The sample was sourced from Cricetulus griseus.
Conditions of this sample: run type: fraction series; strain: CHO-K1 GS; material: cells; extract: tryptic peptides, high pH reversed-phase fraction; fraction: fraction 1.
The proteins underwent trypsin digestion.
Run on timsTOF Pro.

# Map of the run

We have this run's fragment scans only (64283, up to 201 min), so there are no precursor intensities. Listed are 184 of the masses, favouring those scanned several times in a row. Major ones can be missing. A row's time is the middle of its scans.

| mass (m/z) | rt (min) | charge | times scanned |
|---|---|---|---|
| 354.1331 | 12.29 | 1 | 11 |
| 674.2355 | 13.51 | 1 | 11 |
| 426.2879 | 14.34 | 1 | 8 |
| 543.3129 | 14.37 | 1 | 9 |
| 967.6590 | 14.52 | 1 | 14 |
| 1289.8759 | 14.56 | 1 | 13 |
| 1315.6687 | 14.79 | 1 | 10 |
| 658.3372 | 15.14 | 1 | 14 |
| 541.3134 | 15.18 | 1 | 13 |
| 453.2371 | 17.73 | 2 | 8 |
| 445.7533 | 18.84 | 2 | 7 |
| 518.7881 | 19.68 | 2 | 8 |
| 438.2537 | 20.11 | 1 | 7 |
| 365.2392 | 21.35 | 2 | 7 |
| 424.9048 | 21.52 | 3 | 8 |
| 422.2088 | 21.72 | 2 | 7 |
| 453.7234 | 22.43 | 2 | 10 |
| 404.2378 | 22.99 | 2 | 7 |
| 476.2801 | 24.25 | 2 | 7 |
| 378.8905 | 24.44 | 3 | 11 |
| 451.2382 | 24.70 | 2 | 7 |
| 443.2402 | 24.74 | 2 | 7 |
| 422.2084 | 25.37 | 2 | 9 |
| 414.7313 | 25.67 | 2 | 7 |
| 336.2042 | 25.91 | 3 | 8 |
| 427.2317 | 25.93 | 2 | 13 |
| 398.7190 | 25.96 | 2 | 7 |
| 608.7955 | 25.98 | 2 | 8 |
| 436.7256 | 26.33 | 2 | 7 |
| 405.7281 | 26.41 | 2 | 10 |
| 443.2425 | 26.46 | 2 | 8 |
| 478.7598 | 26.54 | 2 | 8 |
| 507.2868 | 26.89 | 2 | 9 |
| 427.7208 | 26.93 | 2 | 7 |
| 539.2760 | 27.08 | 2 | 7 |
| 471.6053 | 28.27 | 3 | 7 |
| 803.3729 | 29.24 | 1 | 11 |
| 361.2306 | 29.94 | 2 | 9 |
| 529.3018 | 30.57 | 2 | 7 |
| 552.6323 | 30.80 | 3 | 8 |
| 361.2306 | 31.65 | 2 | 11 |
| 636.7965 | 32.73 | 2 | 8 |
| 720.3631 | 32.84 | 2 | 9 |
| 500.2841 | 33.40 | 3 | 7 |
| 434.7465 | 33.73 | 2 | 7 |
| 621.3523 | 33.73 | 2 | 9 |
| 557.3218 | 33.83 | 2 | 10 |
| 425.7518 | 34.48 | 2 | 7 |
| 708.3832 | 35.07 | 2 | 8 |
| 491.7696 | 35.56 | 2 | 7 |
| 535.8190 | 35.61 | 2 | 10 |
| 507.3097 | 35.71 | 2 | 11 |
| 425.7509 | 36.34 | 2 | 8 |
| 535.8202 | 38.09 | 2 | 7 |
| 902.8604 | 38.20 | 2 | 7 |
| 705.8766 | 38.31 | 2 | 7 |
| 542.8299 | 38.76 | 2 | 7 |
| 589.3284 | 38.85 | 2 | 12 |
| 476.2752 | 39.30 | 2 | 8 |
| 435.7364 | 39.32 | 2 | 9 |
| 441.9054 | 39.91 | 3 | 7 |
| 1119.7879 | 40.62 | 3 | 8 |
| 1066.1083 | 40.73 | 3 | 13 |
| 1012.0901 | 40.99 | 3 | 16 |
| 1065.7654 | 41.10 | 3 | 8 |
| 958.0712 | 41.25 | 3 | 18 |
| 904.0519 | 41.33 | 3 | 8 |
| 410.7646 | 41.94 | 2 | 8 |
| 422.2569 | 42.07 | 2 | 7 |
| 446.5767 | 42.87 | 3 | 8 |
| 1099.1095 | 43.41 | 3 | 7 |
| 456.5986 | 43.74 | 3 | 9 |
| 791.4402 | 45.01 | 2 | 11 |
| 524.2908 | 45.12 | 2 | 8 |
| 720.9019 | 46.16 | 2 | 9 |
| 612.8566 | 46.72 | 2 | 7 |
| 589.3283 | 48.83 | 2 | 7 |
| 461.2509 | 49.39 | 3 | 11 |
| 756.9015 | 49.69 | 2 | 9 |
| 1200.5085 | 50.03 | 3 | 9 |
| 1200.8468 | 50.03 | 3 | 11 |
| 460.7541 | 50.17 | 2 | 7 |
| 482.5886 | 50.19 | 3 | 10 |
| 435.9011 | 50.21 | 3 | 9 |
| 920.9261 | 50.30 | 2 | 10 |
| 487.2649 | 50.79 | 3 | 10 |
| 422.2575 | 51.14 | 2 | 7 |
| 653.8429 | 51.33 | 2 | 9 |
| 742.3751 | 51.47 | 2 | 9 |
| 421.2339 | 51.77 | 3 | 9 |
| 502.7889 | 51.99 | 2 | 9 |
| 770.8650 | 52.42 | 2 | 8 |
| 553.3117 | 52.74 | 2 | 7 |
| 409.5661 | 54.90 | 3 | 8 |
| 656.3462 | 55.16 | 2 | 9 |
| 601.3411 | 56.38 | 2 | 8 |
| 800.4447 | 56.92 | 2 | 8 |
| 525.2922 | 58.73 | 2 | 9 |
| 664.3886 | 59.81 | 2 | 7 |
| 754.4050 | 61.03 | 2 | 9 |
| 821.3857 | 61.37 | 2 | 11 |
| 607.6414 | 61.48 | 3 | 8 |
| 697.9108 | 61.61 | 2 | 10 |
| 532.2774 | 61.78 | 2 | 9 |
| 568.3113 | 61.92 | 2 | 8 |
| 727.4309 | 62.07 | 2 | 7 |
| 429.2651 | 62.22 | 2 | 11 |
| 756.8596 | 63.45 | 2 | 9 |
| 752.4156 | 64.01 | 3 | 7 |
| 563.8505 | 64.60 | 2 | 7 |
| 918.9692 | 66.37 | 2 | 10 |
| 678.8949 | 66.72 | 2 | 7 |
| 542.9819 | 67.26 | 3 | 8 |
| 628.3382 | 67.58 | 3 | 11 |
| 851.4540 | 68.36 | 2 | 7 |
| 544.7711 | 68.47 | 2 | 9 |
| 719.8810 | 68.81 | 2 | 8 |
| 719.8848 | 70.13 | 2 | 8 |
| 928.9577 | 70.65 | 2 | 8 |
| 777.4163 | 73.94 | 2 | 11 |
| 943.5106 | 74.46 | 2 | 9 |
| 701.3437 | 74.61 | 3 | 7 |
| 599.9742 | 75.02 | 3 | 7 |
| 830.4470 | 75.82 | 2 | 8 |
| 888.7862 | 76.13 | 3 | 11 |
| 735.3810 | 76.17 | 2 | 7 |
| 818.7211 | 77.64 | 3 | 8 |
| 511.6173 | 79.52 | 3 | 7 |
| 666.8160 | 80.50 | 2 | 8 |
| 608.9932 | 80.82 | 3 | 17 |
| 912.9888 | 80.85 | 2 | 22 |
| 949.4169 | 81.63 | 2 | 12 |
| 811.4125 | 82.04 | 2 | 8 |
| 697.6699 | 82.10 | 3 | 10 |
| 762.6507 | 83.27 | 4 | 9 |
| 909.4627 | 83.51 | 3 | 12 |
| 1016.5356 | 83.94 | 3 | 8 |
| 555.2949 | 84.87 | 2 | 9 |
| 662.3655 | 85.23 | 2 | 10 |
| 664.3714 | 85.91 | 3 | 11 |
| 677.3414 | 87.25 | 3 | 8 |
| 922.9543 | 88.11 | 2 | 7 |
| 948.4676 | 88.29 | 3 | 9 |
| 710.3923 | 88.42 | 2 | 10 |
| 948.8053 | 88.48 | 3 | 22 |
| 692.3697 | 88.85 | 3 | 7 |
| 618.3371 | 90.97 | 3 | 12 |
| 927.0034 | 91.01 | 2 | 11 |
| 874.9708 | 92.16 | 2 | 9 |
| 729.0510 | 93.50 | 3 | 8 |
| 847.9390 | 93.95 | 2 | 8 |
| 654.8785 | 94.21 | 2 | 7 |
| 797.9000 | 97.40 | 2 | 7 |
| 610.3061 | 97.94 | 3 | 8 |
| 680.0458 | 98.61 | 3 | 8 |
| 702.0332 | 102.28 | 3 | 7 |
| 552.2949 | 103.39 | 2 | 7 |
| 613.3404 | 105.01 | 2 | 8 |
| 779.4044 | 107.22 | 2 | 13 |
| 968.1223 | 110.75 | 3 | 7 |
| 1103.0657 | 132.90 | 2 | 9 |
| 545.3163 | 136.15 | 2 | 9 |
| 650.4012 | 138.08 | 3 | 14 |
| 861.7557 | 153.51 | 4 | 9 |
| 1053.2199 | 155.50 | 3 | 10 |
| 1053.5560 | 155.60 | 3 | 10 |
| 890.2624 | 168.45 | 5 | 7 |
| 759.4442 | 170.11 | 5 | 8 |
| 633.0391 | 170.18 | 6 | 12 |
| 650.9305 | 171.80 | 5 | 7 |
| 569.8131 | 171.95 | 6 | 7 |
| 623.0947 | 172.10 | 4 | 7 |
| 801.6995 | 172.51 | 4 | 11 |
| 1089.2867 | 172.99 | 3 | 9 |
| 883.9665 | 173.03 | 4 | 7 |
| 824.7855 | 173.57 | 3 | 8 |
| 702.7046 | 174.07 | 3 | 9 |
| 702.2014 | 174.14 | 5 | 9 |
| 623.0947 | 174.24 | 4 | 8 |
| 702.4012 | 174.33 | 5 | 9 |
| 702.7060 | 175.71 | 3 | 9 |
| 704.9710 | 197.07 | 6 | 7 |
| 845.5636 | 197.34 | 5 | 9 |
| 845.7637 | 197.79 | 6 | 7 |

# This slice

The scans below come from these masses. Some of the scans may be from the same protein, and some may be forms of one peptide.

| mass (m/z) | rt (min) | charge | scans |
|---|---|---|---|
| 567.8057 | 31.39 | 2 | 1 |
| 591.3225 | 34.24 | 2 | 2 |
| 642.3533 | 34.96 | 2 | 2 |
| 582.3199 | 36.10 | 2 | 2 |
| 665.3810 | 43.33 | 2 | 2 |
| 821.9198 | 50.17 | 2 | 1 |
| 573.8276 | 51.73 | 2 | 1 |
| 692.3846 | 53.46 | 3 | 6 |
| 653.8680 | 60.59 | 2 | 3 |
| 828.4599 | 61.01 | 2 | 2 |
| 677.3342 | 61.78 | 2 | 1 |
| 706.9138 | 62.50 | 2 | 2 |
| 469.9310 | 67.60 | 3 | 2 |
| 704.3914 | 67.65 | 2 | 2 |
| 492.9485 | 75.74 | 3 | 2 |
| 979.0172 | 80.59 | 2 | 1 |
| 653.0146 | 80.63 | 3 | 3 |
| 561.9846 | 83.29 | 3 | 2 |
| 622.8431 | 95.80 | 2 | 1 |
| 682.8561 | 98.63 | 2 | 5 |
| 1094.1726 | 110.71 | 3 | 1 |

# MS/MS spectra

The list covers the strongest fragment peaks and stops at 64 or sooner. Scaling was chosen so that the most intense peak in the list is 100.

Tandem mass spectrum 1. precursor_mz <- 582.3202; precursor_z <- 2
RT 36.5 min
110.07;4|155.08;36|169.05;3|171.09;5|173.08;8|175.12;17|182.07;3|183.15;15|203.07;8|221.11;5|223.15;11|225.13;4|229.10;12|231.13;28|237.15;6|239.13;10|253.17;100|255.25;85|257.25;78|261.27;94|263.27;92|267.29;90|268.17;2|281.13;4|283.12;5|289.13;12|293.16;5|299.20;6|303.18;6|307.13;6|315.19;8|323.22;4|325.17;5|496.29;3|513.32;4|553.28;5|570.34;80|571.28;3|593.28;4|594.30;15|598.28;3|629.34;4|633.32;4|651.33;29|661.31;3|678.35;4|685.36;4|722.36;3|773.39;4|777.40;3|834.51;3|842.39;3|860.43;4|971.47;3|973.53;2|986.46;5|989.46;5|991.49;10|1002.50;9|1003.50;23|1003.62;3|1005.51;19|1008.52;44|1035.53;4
Interpretation: [TMTpro]-SSDGPIQR (confidence 0.90)
Fragment annotation:
- 175.12: y1
- 303.18: y2
- 513.32: y4
- 570.34: y5
- 685.36: y6
- 594.30: b3
- 651.33: b4
- 496.29: y4-NH3
- 633.32: b4-H2O

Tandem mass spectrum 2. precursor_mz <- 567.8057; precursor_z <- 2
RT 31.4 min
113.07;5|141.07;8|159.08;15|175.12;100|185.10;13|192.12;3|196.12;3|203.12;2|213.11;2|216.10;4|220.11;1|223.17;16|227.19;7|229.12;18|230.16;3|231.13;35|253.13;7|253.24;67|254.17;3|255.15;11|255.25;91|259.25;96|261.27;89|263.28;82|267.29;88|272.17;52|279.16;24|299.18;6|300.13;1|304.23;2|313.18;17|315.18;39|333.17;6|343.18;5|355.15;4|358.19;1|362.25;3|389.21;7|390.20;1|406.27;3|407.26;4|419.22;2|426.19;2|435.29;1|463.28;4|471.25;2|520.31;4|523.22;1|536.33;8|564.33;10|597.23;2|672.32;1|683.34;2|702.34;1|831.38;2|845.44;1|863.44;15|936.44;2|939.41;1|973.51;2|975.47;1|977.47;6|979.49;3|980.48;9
Interpretation: [TMTpro]-TGTPSDPR (confidence 0.55); or another sequence or form (confidence 0.45)
Fragment annotation:
- 175.12: y1
- 272.17: y2
- 406.27: b1
- 463.28: b2
- 564.33: b3
- 863.44: b6
- 255.15: y2-NH3
- 845.44: b6-H2O
- 435.29: a2
- 536.33: a3

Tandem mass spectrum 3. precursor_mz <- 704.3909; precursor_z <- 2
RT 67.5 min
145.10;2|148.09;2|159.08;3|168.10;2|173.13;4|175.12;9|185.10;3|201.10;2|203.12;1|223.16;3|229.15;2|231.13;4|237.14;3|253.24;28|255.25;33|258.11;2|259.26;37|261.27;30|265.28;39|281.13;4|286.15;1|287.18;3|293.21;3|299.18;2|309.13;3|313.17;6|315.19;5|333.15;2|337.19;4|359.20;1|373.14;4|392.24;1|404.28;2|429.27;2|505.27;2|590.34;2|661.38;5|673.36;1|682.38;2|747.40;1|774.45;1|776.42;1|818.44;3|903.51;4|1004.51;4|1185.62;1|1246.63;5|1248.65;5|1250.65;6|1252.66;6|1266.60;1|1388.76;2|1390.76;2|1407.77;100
Interpretation: [TMTpro]-VGEAIETTQR (confidence 0.90)
Fragment annotation:
- 175.12: y1
- 505.27: y4
- 747.40: y6
- 818.44: y7
- 1004.51: y9
- 404.28: b1
- 590.34: b3
- 661.38: b4
- 774.45: b5
- 903.51: b6
- 286.15: y2-NH3
- 1407.77: p

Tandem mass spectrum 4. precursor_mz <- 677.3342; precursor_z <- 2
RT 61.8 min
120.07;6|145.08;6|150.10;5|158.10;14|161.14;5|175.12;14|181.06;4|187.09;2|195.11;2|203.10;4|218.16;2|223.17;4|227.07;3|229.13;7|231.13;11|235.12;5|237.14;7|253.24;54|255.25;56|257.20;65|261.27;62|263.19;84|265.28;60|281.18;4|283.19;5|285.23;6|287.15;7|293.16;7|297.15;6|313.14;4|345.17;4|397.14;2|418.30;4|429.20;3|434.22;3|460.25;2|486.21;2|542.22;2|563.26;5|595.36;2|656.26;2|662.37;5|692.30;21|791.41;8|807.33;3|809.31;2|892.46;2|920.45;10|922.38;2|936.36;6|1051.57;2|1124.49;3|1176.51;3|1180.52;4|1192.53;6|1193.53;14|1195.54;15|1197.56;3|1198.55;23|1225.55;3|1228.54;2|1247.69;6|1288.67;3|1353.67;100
Interpretation: [TMTpro]-IEDEEC[Carbamidomethyl]VR (confidence 0.90)
Fragment annotation:
- 175.12: y1
- 434.22: y3
- 563.26: y4
- 692.30: y5
- 807.33: y6
- 936.36: y7
- 418.30: b1
- 662.37: b3
- 791.41: b4
- 920.45: b5
- 892.46: a5
- 1353.67: p

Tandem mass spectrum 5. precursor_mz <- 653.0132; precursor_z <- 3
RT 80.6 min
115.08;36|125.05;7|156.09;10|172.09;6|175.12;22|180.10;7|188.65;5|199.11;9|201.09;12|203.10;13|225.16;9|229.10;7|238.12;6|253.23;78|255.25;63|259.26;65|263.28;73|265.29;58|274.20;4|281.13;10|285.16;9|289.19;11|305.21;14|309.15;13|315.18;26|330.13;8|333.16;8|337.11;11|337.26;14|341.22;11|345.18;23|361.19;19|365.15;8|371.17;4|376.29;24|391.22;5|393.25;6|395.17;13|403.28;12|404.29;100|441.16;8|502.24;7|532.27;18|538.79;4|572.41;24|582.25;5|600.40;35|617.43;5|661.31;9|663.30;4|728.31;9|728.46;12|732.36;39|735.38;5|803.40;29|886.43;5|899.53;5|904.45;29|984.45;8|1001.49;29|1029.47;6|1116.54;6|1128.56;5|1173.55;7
Interpretation: [TMTpro]-VPVQGGGGPTAAEEEVR (confidence 0.99)
Fragment annotation:
- 175.12: y1
- 532.27: y4
- 661.31: y5
- 732.36: y6
- 803.40: y7
- 904.45: y8
- 1001.49: y9
- 404.29: b1
- 600.40: b3
- 728.46: b4
- 899.53: b7
- 886.43: y8-H2O
- 984.45: y9-NH3
- 376.29: a1
- 572.41: a3
- 330.13: int(AEE)
- 305.21: tag ion

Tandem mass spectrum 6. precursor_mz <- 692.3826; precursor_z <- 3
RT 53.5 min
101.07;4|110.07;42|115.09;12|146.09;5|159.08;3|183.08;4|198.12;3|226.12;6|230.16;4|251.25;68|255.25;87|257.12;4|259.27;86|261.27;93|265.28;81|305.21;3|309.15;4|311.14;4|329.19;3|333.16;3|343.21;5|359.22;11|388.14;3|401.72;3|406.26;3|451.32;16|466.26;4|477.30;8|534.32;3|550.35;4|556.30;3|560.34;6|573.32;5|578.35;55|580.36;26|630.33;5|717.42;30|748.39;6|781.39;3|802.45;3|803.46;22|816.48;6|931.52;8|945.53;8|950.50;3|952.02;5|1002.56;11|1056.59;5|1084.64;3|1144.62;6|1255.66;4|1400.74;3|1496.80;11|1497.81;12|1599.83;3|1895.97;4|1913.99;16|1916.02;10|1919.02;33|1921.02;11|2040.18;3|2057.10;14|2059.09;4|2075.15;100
Interpretation: [TMTpro]-TATPQQAQEVHEK[TMTpro] (confidence 0.99)
Fragment annotation:
- 451.32: y1
- 580.36: y2
- 717.42: y3
- 359.22: y3^2
- 816.48: y4
- 945.53: y5
- 1144.62: y7
- 1400.74: y9
- 1497.81: y10
- 406.26: b1
- 477.30: b2
- 578.35: b3
- 803.46: b5
- 931.52: b6
- 1002.56: b7
- 748.39: b11^2
- 1255.66: y8-NH3
- 560.34: b3-H2O
- 550.35: a3
- 110.07: immonium H
- 305.21: tag ion

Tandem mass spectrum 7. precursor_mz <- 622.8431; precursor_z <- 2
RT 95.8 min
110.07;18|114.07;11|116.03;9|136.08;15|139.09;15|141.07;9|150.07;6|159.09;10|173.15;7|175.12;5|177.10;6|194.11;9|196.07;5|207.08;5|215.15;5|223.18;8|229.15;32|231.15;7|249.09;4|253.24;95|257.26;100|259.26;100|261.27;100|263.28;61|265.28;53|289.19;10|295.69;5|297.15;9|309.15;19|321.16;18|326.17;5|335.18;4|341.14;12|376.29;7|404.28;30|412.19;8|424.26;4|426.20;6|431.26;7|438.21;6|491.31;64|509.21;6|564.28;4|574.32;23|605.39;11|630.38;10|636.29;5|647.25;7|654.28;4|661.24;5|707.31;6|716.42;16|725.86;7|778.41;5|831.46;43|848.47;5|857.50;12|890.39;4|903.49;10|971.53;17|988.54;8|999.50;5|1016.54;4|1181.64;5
Interpretation: [TMTpro]-VSPQDANPL (confidence 0.98)
Fragment annotation:
- 229.15: y2
- 404.28: b1
- 491.31: b2
- 716.42: b4
- 831.46: b5
- 1016.54: b7
- 326.17: y3-NH3
- 999.50: b7-NH3
- 376.29: a1

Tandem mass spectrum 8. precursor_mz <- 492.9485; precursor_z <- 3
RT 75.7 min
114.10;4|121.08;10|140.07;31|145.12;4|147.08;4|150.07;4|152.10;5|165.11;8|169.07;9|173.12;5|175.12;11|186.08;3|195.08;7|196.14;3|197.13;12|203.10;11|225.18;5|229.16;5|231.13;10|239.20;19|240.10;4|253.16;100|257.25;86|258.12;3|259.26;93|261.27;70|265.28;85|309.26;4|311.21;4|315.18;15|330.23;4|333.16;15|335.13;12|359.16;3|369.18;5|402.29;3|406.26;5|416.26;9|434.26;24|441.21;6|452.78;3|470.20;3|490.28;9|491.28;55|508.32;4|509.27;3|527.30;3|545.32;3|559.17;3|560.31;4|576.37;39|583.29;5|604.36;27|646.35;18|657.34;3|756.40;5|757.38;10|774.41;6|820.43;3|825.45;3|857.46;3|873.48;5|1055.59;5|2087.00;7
Interpretation: [TMTpro]-EGIVQTEQIR (confidence 0.99)
Fragment annotation:
- 175.12: y1
- 416.26: y3
- 646.35: y5
- 774.41: y6
- 873.48: y7
- 434.26: b1
- 491.28: b2
- 604.36: b3
- 756.40: y6-H2O
- 757.38: y6-NH3
- 406.26: a1
- 576.37: a3

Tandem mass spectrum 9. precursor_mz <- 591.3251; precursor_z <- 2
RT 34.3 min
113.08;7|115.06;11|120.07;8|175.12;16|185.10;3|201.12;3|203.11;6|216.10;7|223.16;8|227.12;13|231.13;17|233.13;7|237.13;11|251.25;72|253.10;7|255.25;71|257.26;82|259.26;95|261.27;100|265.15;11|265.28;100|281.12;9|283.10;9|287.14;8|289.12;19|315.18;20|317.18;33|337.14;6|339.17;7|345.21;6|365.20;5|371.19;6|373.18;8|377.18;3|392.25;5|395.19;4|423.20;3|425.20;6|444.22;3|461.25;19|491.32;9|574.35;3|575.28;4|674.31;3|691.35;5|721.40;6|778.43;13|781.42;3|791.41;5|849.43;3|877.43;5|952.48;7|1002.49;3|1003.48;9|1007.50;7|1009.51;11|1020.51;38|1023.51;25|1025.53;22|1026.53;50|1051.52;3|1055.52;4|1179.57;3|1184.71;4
Interpretation: [TMTpro]-SVTEGASAR (confidence 0.90)
Fragment annotation:
- 175.12: y1
- 461.25: y5
- 231.13: y5^2
- 691.35: y7
- 392.25: b1
- 491.32: b2
- 721.40: b4
- 778.43: b5
- 315.18: y3-H2O
- 444.22: y5-NH3
- 674.31: y7-NH3
- 574.35: b3-H2O

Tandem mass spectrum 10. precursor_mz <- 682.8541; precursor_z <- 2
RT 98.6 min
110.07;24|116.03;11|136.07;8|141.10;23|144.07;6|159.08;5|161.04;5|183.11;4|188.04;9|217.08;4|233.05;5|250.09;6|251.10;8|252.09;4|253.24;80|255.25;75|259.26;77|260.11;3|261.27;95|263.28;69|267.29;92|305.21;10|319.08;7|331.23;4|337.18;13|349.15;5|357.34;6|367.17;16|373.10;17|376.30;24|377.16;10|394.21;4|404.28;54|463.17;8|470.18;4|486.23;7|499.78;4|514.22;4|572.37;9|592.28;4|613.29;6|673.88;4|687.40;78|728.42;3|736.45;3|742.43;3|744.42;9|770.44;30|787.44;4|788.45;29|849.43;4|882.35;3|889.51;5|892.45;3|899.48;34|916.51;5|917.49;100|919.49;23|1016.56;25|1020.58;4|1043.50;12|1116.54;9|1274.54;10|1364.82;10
Interpretation: [TMTpro]-VPADTEVVC[Carbamidomethyl]A (confidence 0.99)
Fragment annotation:
- 250.09: y2
- 349.15: y3
- 404.28: b1
- 572.37: b3
- 687.40: b4
- 788.45: b5
- 917.49: b6
- 1016.56: b7
- 770.44: b5-H2O
- 899.48: b6-H2O
- 514.22: int(PADTE)
- 613.29: int(PADTEV)
- 305.21: tag ion

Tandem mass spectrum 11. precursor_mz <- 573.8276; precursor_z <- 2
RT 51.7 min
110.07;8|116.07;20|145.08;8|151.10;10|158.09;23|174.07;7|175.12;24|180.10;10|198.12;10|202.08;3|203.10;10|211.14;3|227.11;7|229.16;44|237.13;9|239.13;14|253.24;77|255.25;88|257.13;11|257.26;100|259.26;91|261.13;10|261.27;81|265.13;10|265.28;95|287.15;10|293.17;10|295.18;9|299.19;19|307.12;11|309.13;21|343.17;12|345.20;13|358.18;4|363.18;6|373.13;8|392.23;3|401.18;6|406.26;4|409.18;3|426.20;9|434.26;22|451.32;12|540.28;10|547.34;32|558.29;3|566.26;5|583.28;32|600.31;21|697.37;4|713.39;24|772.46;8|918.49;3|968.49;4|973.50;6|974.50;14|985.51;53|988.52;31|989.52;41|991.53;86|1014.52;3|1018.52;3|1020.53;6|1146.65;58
Interpretation: [TMTpro]-EIPQAER (confidence 0.90)
Fragment annotation:
- 175.12: y1
- 600.31: y5
- 713.39: y6
- 434.26: b1
- 547.34: b2
- 772.46: b4
- 158.09: y1-NH3
- 358.18: y3-NH3
- 583.28: y5-NH3
- 406.26: a1
- 1146.65: p

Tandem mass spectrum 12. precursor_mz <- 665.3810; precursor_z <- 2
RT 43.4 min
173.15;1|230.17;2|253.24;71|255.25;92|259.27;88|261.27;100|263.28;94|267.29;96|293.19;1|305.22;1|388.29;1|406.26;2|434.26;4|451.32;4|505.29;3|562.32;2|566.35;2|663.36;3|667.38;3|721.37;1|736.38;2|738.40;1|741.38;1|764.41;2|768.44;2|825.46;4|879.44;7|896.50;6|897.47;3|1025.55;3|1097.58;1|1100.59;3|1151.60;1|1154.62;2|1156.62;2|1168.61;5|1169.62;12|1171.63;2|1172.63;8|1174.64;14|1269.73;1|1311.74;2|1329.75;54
Interpretation: [TMTpro]-EAGTTDK[TMTpro] (confidence 0.90)
Fragment annotation:
- 451.32: y1
- 566.35: y2
- 768.44: y4
- 825.46: y5
- 896.50: y6
- 434.26: b1
- 505.29: b2
- 562.32: b3
- 663.36: b4
- 764.41: b5
- 879.44: b6
- 406.26: a1
- 1329.75: p
- 305.22: tag ion

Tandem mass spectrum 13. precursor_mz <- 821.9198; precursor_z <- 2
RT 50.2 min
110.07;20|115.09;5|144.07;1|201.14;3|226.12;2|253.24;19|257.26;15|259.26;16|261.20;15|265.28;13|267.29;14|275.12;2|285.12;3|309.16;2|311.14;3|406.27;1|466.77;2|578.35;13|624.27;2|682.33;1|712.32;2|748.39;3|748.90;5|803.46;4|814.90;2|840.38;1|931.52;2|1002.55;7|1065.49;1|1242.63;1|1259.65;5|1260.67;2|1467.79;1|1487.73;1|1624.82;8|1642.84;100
Against scan 6, the neutral mass is about 432.30 Da lighter. Shared peaks include scan 6's b3, b5, b6, b7 and b11^2. Shifted by that mass: scan 6's y7 to 712.32 (y6 here), y10 to 1065.49 (y9 here).
Interpretation: [TMTpro]-TATPQQAQEVHE (confidence 0.99)
Fragment annotation:
- 712.32: y6
- 840.38: y7
- 1065.49: y9
- 578.35: b3
- 803.46: b5
- 931.52: b6
- 1002.55: b7
- 1259.65: b9
- 748.39: b11^2
- 1242.63: b9-NH3
- 1642.84: p
- 110.07: immonium H

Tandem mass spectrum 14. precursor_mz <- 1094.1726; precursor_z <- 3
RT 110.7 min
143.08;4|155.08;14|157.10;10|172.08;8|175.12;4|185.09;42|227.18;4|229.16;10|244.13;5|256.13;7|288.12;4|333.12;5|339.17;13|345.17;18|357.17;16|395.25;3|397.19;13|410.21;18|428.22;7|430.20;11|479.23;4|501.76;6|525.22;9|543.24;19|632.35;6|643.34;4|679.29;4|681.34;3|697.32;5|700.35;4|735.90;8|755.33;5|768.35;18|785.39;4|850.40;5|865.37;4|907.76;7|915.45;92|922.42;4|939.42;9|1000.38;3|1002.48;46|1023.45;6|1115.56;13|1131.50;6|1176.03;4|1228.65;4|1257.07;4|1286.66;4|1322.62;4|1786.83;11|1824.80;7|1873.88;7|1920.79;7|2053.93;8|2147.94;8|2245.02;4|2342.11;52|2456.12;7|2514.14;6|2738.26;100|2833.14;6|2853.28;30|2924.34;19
Interpretation: [Acetyl]-AAATADPGAGNPQAGDSSGGDAGGGLLSPGEQELSR (confidence 0.99)
Fragment annotation:
- 175.12: y1
- 915.45: y8
- 1002.48: y9
- 1115.56: y10
- 1228.65: y11
- 643.34: y12^2
- 700.35: y14^2
- 1786.83: y19
- 1873.88: y20
- 2245.02: y24
- 2342.11: y25
- 2456.12: y26
- 1257.07: y27^2
- 2738.26: y30
- 2853.28: y31
- 2924.34: y32
- 185.09: b2
- 256.13: b3
- 357.17: b4
- 428.22: b5
- 543.24: b6
- 697.32: b8
- 768.35: b9
- 939.42: b11
- 244.13: y4-NH3^2
- 339.17: b4-H2O
- 410.21: b5-H2O
- 525.22: b6-H2O
- 679.29: b8-H2O
- 1920.79: b23-H2O
- 2147.94: b26-H2O
- 157.10: a2
- 143.08: int(AA)
- 155.08: int(PG)
- 288.12: int(TAD)

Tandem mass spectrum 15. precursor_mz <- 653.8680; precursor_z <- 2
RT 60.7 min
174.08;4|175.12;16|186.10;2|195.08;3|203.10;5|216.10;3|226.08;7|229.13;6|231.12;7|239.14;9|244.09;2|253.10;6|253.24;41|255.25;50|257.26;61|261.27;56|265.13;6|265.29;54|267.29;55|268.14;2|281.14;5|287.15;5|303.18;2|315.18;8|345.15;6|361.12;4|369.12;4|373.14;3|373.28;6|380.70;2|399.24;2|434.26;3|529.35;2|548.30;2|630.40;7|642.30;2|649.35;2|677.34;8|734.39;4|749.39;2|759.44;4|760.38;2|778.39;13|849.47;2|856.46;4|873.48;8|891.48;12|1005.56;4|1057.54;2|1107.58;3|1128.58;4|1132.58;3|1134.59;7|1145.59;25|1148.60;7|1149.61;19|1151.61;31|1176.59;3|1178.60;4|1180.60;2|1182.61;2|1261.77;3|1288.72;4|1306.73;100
Interpretation: [TMTpro]-ENETLIQR (confidence 0.90)
Fragment annotation:
- 175.12: y1
- 303.18: y2
- 529.35: y4
- 630.40: y5
- 759.44: y6
- 873.48: y7
- 434.26: b1
- 548.30: b2
- 677.34: b3
- 778.39: b4
- 891.48: b5
- 399.24: y3-NH3
- 856.46: y7-NH3
- 760.38: b4-H2O
- 649.35: a3
- 1306.73: p

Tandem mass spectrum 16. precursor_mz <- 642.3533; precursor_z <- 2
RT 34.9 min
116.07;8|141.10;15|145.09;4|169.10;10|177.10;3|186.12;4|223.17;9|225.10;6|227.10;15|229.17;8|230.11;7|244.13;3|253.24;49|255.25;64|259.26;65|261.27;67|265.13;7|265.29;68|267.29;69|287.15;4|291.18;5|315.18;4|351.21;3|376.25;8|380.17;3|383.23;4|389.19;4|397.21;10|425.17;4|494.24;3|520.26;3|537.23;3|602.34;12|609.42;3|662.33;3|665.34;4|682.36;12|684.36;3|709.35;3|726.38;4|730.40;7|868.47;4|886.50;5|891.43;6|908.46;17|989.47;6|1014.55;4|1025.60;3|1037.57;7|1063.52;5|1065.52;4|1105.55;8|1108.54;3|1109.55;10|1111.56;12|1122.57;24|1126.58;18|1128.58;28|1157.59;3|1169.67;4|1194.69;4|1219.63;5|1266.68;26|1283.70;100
Interpretation: [TMTpro]-APEQRPAPN (confidence 0.55); or another sequence or form (confidence 0.45)
Fragment annotation:
- 230.11: y2
- 682.36: y6
- 908.46: y8
- 376.25: b1
- 602.34: b3
- 730.40: b4
- 886.50: b5
- 665.34: y6-NH3
- 891.43: y8-NH3
- 1037.57: b7-NH3
- 1283.70: p

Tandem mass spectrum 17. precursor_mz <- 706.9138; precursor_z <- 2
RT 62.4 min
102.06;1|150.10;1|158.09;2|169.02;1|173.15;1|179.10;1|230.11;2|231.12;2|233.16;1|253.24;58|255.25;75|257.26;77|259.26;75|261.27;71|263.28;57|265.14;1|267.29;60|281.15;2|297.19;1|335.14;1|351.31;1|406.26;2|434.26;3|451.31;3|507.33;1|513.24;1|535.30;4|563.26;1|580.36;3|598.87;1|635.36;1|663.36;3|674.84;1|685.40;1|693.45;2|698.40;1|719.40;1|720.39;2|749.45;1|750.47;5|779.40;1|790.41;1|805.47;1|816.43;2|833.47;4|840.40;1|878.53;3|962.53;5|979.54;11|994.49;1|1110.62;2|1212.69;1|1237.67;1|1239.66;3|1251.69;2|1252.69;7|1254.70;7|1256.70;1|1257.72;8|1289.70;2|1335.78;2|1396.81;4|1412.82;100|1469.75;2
Interpretation: [TMTpro]-ETQGIEK[TMTpro] (confidence 0.90)
Fragment annotation:
- 451.31: y1
- 580.36: y2
- 693.45: y3
- 750.47: y4
- 878.53: y5
- 434.26: b1
- 535.30: b2
- 663.36: b3
- 720.39: b4
- 833.47: b5
- 962.53: b6
- 816.43: b5-NH3
- 406.26: a1
- 635.36: a3
- 805.47: a5
- 698.40: p-NH3^2
- 1412.82: p
- 102.06: immonium E

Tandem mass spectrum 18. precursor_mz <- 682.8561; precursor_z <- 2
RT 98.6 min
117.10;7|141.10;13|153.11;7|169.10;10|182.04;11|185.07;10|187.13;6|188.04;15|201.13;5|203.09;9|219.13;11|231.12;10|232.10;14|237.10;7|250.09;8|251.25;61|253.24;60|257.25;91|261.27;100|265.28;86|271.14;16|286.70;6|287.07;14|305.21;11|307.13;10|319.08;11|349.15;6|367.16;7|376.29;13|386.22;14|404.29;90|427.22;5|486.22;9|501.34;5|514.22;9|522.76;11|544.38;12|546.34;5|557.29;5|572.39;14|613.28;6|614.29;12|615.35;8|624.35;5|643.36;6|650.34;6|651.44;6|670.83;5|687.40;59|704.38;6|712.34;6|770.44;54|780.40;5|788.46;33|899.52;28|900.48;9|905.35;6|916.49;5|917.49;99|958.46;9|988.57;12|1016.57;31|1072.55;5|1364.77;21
Same precursor as scan 10 and at about the same time. The peaks in common include that scan's b1, b4, b5, b6, b7, y2 and y3.
Interpretation: [TMTpro]-VPADTEVVC[Carbamidomethyl]A (confidence 0.99)
Fragment annotation:
- 250.09: y2
- 349.15: y3
- 404.29: b1
- 501.34: b2
- 687.40: b4
- 788.46: b5
- 917.49: b6
- 1016.57: b7
- 770.44: b5-H2O
- 376.29: a1
- 544.38: a3
- 988.57: a7
- 613.28: int(PADTEV)

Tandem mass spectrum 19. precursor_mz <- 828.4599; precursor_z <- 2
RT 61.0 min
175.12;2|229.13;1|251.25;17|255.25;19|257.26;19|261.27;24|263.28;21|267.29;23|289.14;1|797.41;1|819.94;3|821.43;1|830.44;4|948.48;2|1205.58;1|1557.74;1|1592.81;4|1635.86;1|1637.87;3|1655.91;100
Interpretation: [TMTpro]-ESEGLQEQK[TMTpro] (confidence 0.90)
Fragment annotation:
- 948.48: b6
- 1205.58: b8
- 819.94: p-NH3^2
- 1655.91: p

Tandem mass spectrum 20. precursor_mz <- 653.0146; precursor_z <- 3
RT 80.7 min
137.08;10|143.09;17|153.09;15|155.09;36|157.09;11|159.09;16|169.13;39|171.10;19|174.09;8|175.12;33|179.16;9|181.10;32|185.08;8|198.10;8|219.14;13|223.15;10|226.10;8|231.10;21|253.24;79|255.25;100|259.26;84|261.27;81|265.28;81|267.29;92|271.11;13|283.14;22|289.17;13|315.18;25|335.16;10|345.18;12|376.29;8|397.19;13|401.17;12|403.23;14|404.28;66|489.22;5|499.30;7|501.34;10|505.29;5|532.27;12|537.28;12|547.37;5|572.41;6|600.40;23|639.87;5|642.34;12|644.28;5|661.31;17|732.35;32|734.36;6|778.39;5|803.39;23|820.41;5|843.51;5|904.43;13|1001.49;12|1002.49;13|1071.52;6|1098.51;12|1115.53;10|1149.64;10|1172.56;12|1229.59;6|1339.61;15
The same precursor as scan 5 and at about the same time. Shared peaks include that scan's b3, y1, y4, y5, y6, y7, y8 and y9.
Interpretation: [TMTpro]-VPVQGGGGPTAAEEEVR (confidence 0.99)
Fragment annotation:
- 175.12: y1
- 403.23: y3
- 532.27: y4
- 661.31: y5
- 732.35: y6
- 803.39: y7
- 904.43: y8
- 1001.49: y9
- 1115.53: y11
- 1172.56: y12
- 1229.59: y13
- 404.28: b1
- 501.34: b2
- 600.40: b3
- 644.28: y5-NH3
- 1098.51: y11-NH3
- 1339.61: y14-H2O
- 376.29: a1
- 572.41: a3
- 401.17: int(AAEE)
- 1002.49: y9+i

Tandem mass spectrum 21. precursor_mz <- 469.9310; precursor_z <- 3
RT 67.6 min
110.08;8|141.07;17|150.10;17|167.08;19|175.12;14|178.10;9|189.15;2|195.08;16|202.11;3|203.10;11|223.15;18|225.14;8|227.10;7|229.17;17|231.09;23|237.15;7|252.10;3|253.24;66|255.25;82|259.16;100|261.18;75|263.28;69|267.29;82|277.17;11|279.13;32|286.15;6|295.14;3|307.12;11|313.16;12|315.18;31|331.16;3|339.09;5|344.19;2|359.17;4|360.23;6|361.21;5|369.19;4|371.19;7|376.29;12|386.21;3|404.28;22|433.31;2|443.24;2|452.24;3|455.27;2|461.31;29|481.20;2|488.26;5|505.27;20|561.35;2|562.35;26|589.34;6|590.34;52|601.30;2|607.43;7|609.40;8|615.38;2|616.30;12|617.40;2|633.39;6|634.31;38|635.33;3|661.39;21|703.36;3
Same neutral mass as scan 3, in a different charge state and at about the same time. Recurring here: that scan's b1, b3, b4, y1 and y4.
Interpretation: [TMTpro]-VGEAIETTQR (confidence 0.99)
Fragment annotation:
- 175.12: y1
- 505.27: y4
- 634.31: y5
- 404.28: b1
- 461.31: b2
- 590.34: b3
- 661.39: b4
- 286.15: y2-NH3
- 386.21: y3-H2O
- 616.30: y5-H2O
- 376.29: a1
- 433.31: a2
- 562.35: a3
- 633.39: a4
- 331.16: int(TTQ)

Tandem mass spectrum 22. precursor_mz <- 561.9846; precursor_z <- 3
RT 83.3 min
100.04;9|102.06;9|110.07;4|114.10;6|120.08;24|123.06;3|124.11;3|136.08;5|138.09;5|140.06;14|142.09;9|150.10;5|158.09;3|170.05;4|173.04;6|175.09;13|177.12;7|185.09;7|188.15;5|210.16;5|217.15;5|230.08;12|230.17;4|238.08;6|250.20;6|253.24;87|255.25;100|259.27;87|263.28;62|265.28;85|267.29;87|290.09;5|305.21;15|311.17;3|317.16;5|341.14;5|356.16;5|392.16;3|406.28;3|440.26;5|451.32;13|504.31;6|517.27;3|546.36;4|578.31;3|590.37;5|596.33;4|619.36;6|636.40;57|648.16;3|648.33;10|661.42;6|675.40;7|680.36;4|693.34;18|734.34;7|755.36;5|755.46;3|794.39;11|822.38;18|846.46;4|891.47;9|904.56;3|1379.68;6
Interpretation: [TMTpro]-GESDELIGQK[TMTpro] (confidence 0.60); or another sequence or form (confidence 0.40)
Fragment annotation:
- 451.32: y1
- 636.40: y3
- 578.31: b3
- 693.34: b4
- 822.38: b5
- 794.39: a5
- 102.06: immonium E
- 305.21: tag ion

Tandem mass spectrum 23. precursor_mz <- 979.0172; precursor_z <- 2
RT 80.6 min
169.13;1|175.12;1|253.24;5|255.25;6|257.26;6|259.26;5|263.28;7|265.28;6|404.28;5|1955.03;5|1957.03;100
Interpretation: [TMTpro]-VPVQGGGGPTAAEEEVR (confidence 0.60); or another sequence or form (confidence 0.40)
Fragment annotation:
- 175.12: y1
- 404.28: b1
- 1957.03: p

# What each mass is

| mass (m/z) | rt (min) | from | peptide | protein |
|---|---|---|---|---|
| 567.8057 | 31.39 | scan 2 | [TMTpro]-TGTPSDPR (uncertain) | Ctnnd1, if the peptide is right |
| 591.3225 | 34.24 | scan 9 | [TMTpro]-SVTEGASAR | Cdc73 |
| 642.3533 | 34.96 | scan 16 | [TMTpro]-APEQRPAPN (uncertain) | Cdc73, if the peptide is right |
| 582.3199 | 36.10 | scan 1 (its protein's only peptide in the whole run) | [TMTpro]-SSDGPIQR | Med29 (rests on one peptide) |
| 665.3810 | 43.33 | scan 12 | [TMTpro]-EAGTTDK[TMTpro] | Triosephosphate isomerase (A0A8C2N272) |
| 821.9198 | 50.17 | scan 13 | [TMTpro]-TATPQQAQEVHE | Triosephosphate isomerase (A0A8C2N272) |
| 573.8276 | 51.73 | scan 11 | [TMTpro]-EIPQAER | Ctnnd1 |
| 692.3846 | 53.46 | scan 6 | [TMTpro]-TATPQQAQEVHEK[TMTpro] | Triosephosphate isomerase (A0A8C2N272) |
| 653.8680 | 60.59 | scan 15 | [TMTpro]-ENETLIQR | Cdc73 |
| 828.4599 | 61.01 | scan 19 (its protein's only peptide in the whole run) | [TMTpro]-ESEGLQEQK[TMTpro] | Tex10 (rests on one peptide) |
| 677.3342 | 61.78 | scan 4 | [TMTpro]-IEDEEC[Carbamidomethyl]VR | Cdc73 |
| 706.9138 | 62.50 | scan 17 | [TMTpro]-ETQGIEK[TMTpro] | Ctnnd1 |
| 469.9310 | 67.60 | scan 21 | [TMTpro]-VGEAIETTQR | Ranbp10 |
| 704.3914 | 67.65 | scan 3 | [TMTpro]-VGEAIETTQR | Ranbp10 |
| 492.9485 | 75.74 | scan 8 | [TMTpro]-EGIVQTEQIR | Cdc73 |
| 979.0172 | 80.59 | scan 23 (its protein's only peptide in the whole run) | [TMTpro]-VPVQGGGGPTAAEEEVR (uncertain) | Dgat1, if the peptide is right (rests on one peptide) |
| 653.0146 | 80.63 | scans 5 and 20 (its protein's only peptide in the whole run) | [TMTpro]-VPVQGGGGPTAAEEEVR | Dgat1 (rests on one peptide) |
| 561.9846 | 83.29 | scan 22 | [TMTpro]-GESDELIGQK[TMTpro] (uncertain) | Triosephosphate isomerase (A0A8C2N272), if the peptide is right |
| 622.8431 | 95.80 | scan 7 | [TMTpro]-VSPQDANPL | Ctnnd1 |
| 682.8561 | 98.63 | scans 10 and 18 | [TMTpro]-VPADTEVVC[Carbamidomethyl]A | Triosephosphate isomerase (A0A8C2N272) |
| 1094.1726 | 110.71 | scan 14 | [Acetyl]-AAATADPGAGNPQAGDSSGGDAGGGLLSPGEQELSR | Ranbp10 |

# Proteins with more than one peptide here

- Scans 3, 14 and 21: 2 peptides of RAN binding protein 10 (Ranbp10, A0A8C2L904). These scans cover residues 30-65 and 335-344 of its 648 residues.
- Scans 4, 8, 9 and 15: 4 peptides of Parafibromin (Cdc73, A0A8C2N0A2). These scans cover residues 140-147, 162-171, 322-330 and 400-407 of its 531 residues. Scan 16 may belong here too.
- Scans 6, 10, 12, 13 and 18: 4 peptides of Triosephosphate isomerase (A0A8C2N272). These scans cover residues 71-80, 173-179 and 213-225 of its 286 residues. Scan 22 may belong here too.
- Scans 7, 11 and 17: 3 peptides of Catenin delta-1 isoform X9 (Ctnnd1, A0A9J7JUF5). These scans cover residues 46-54, 593-599 and 798-804 of its 998 residues. Scan 2 may belong here too.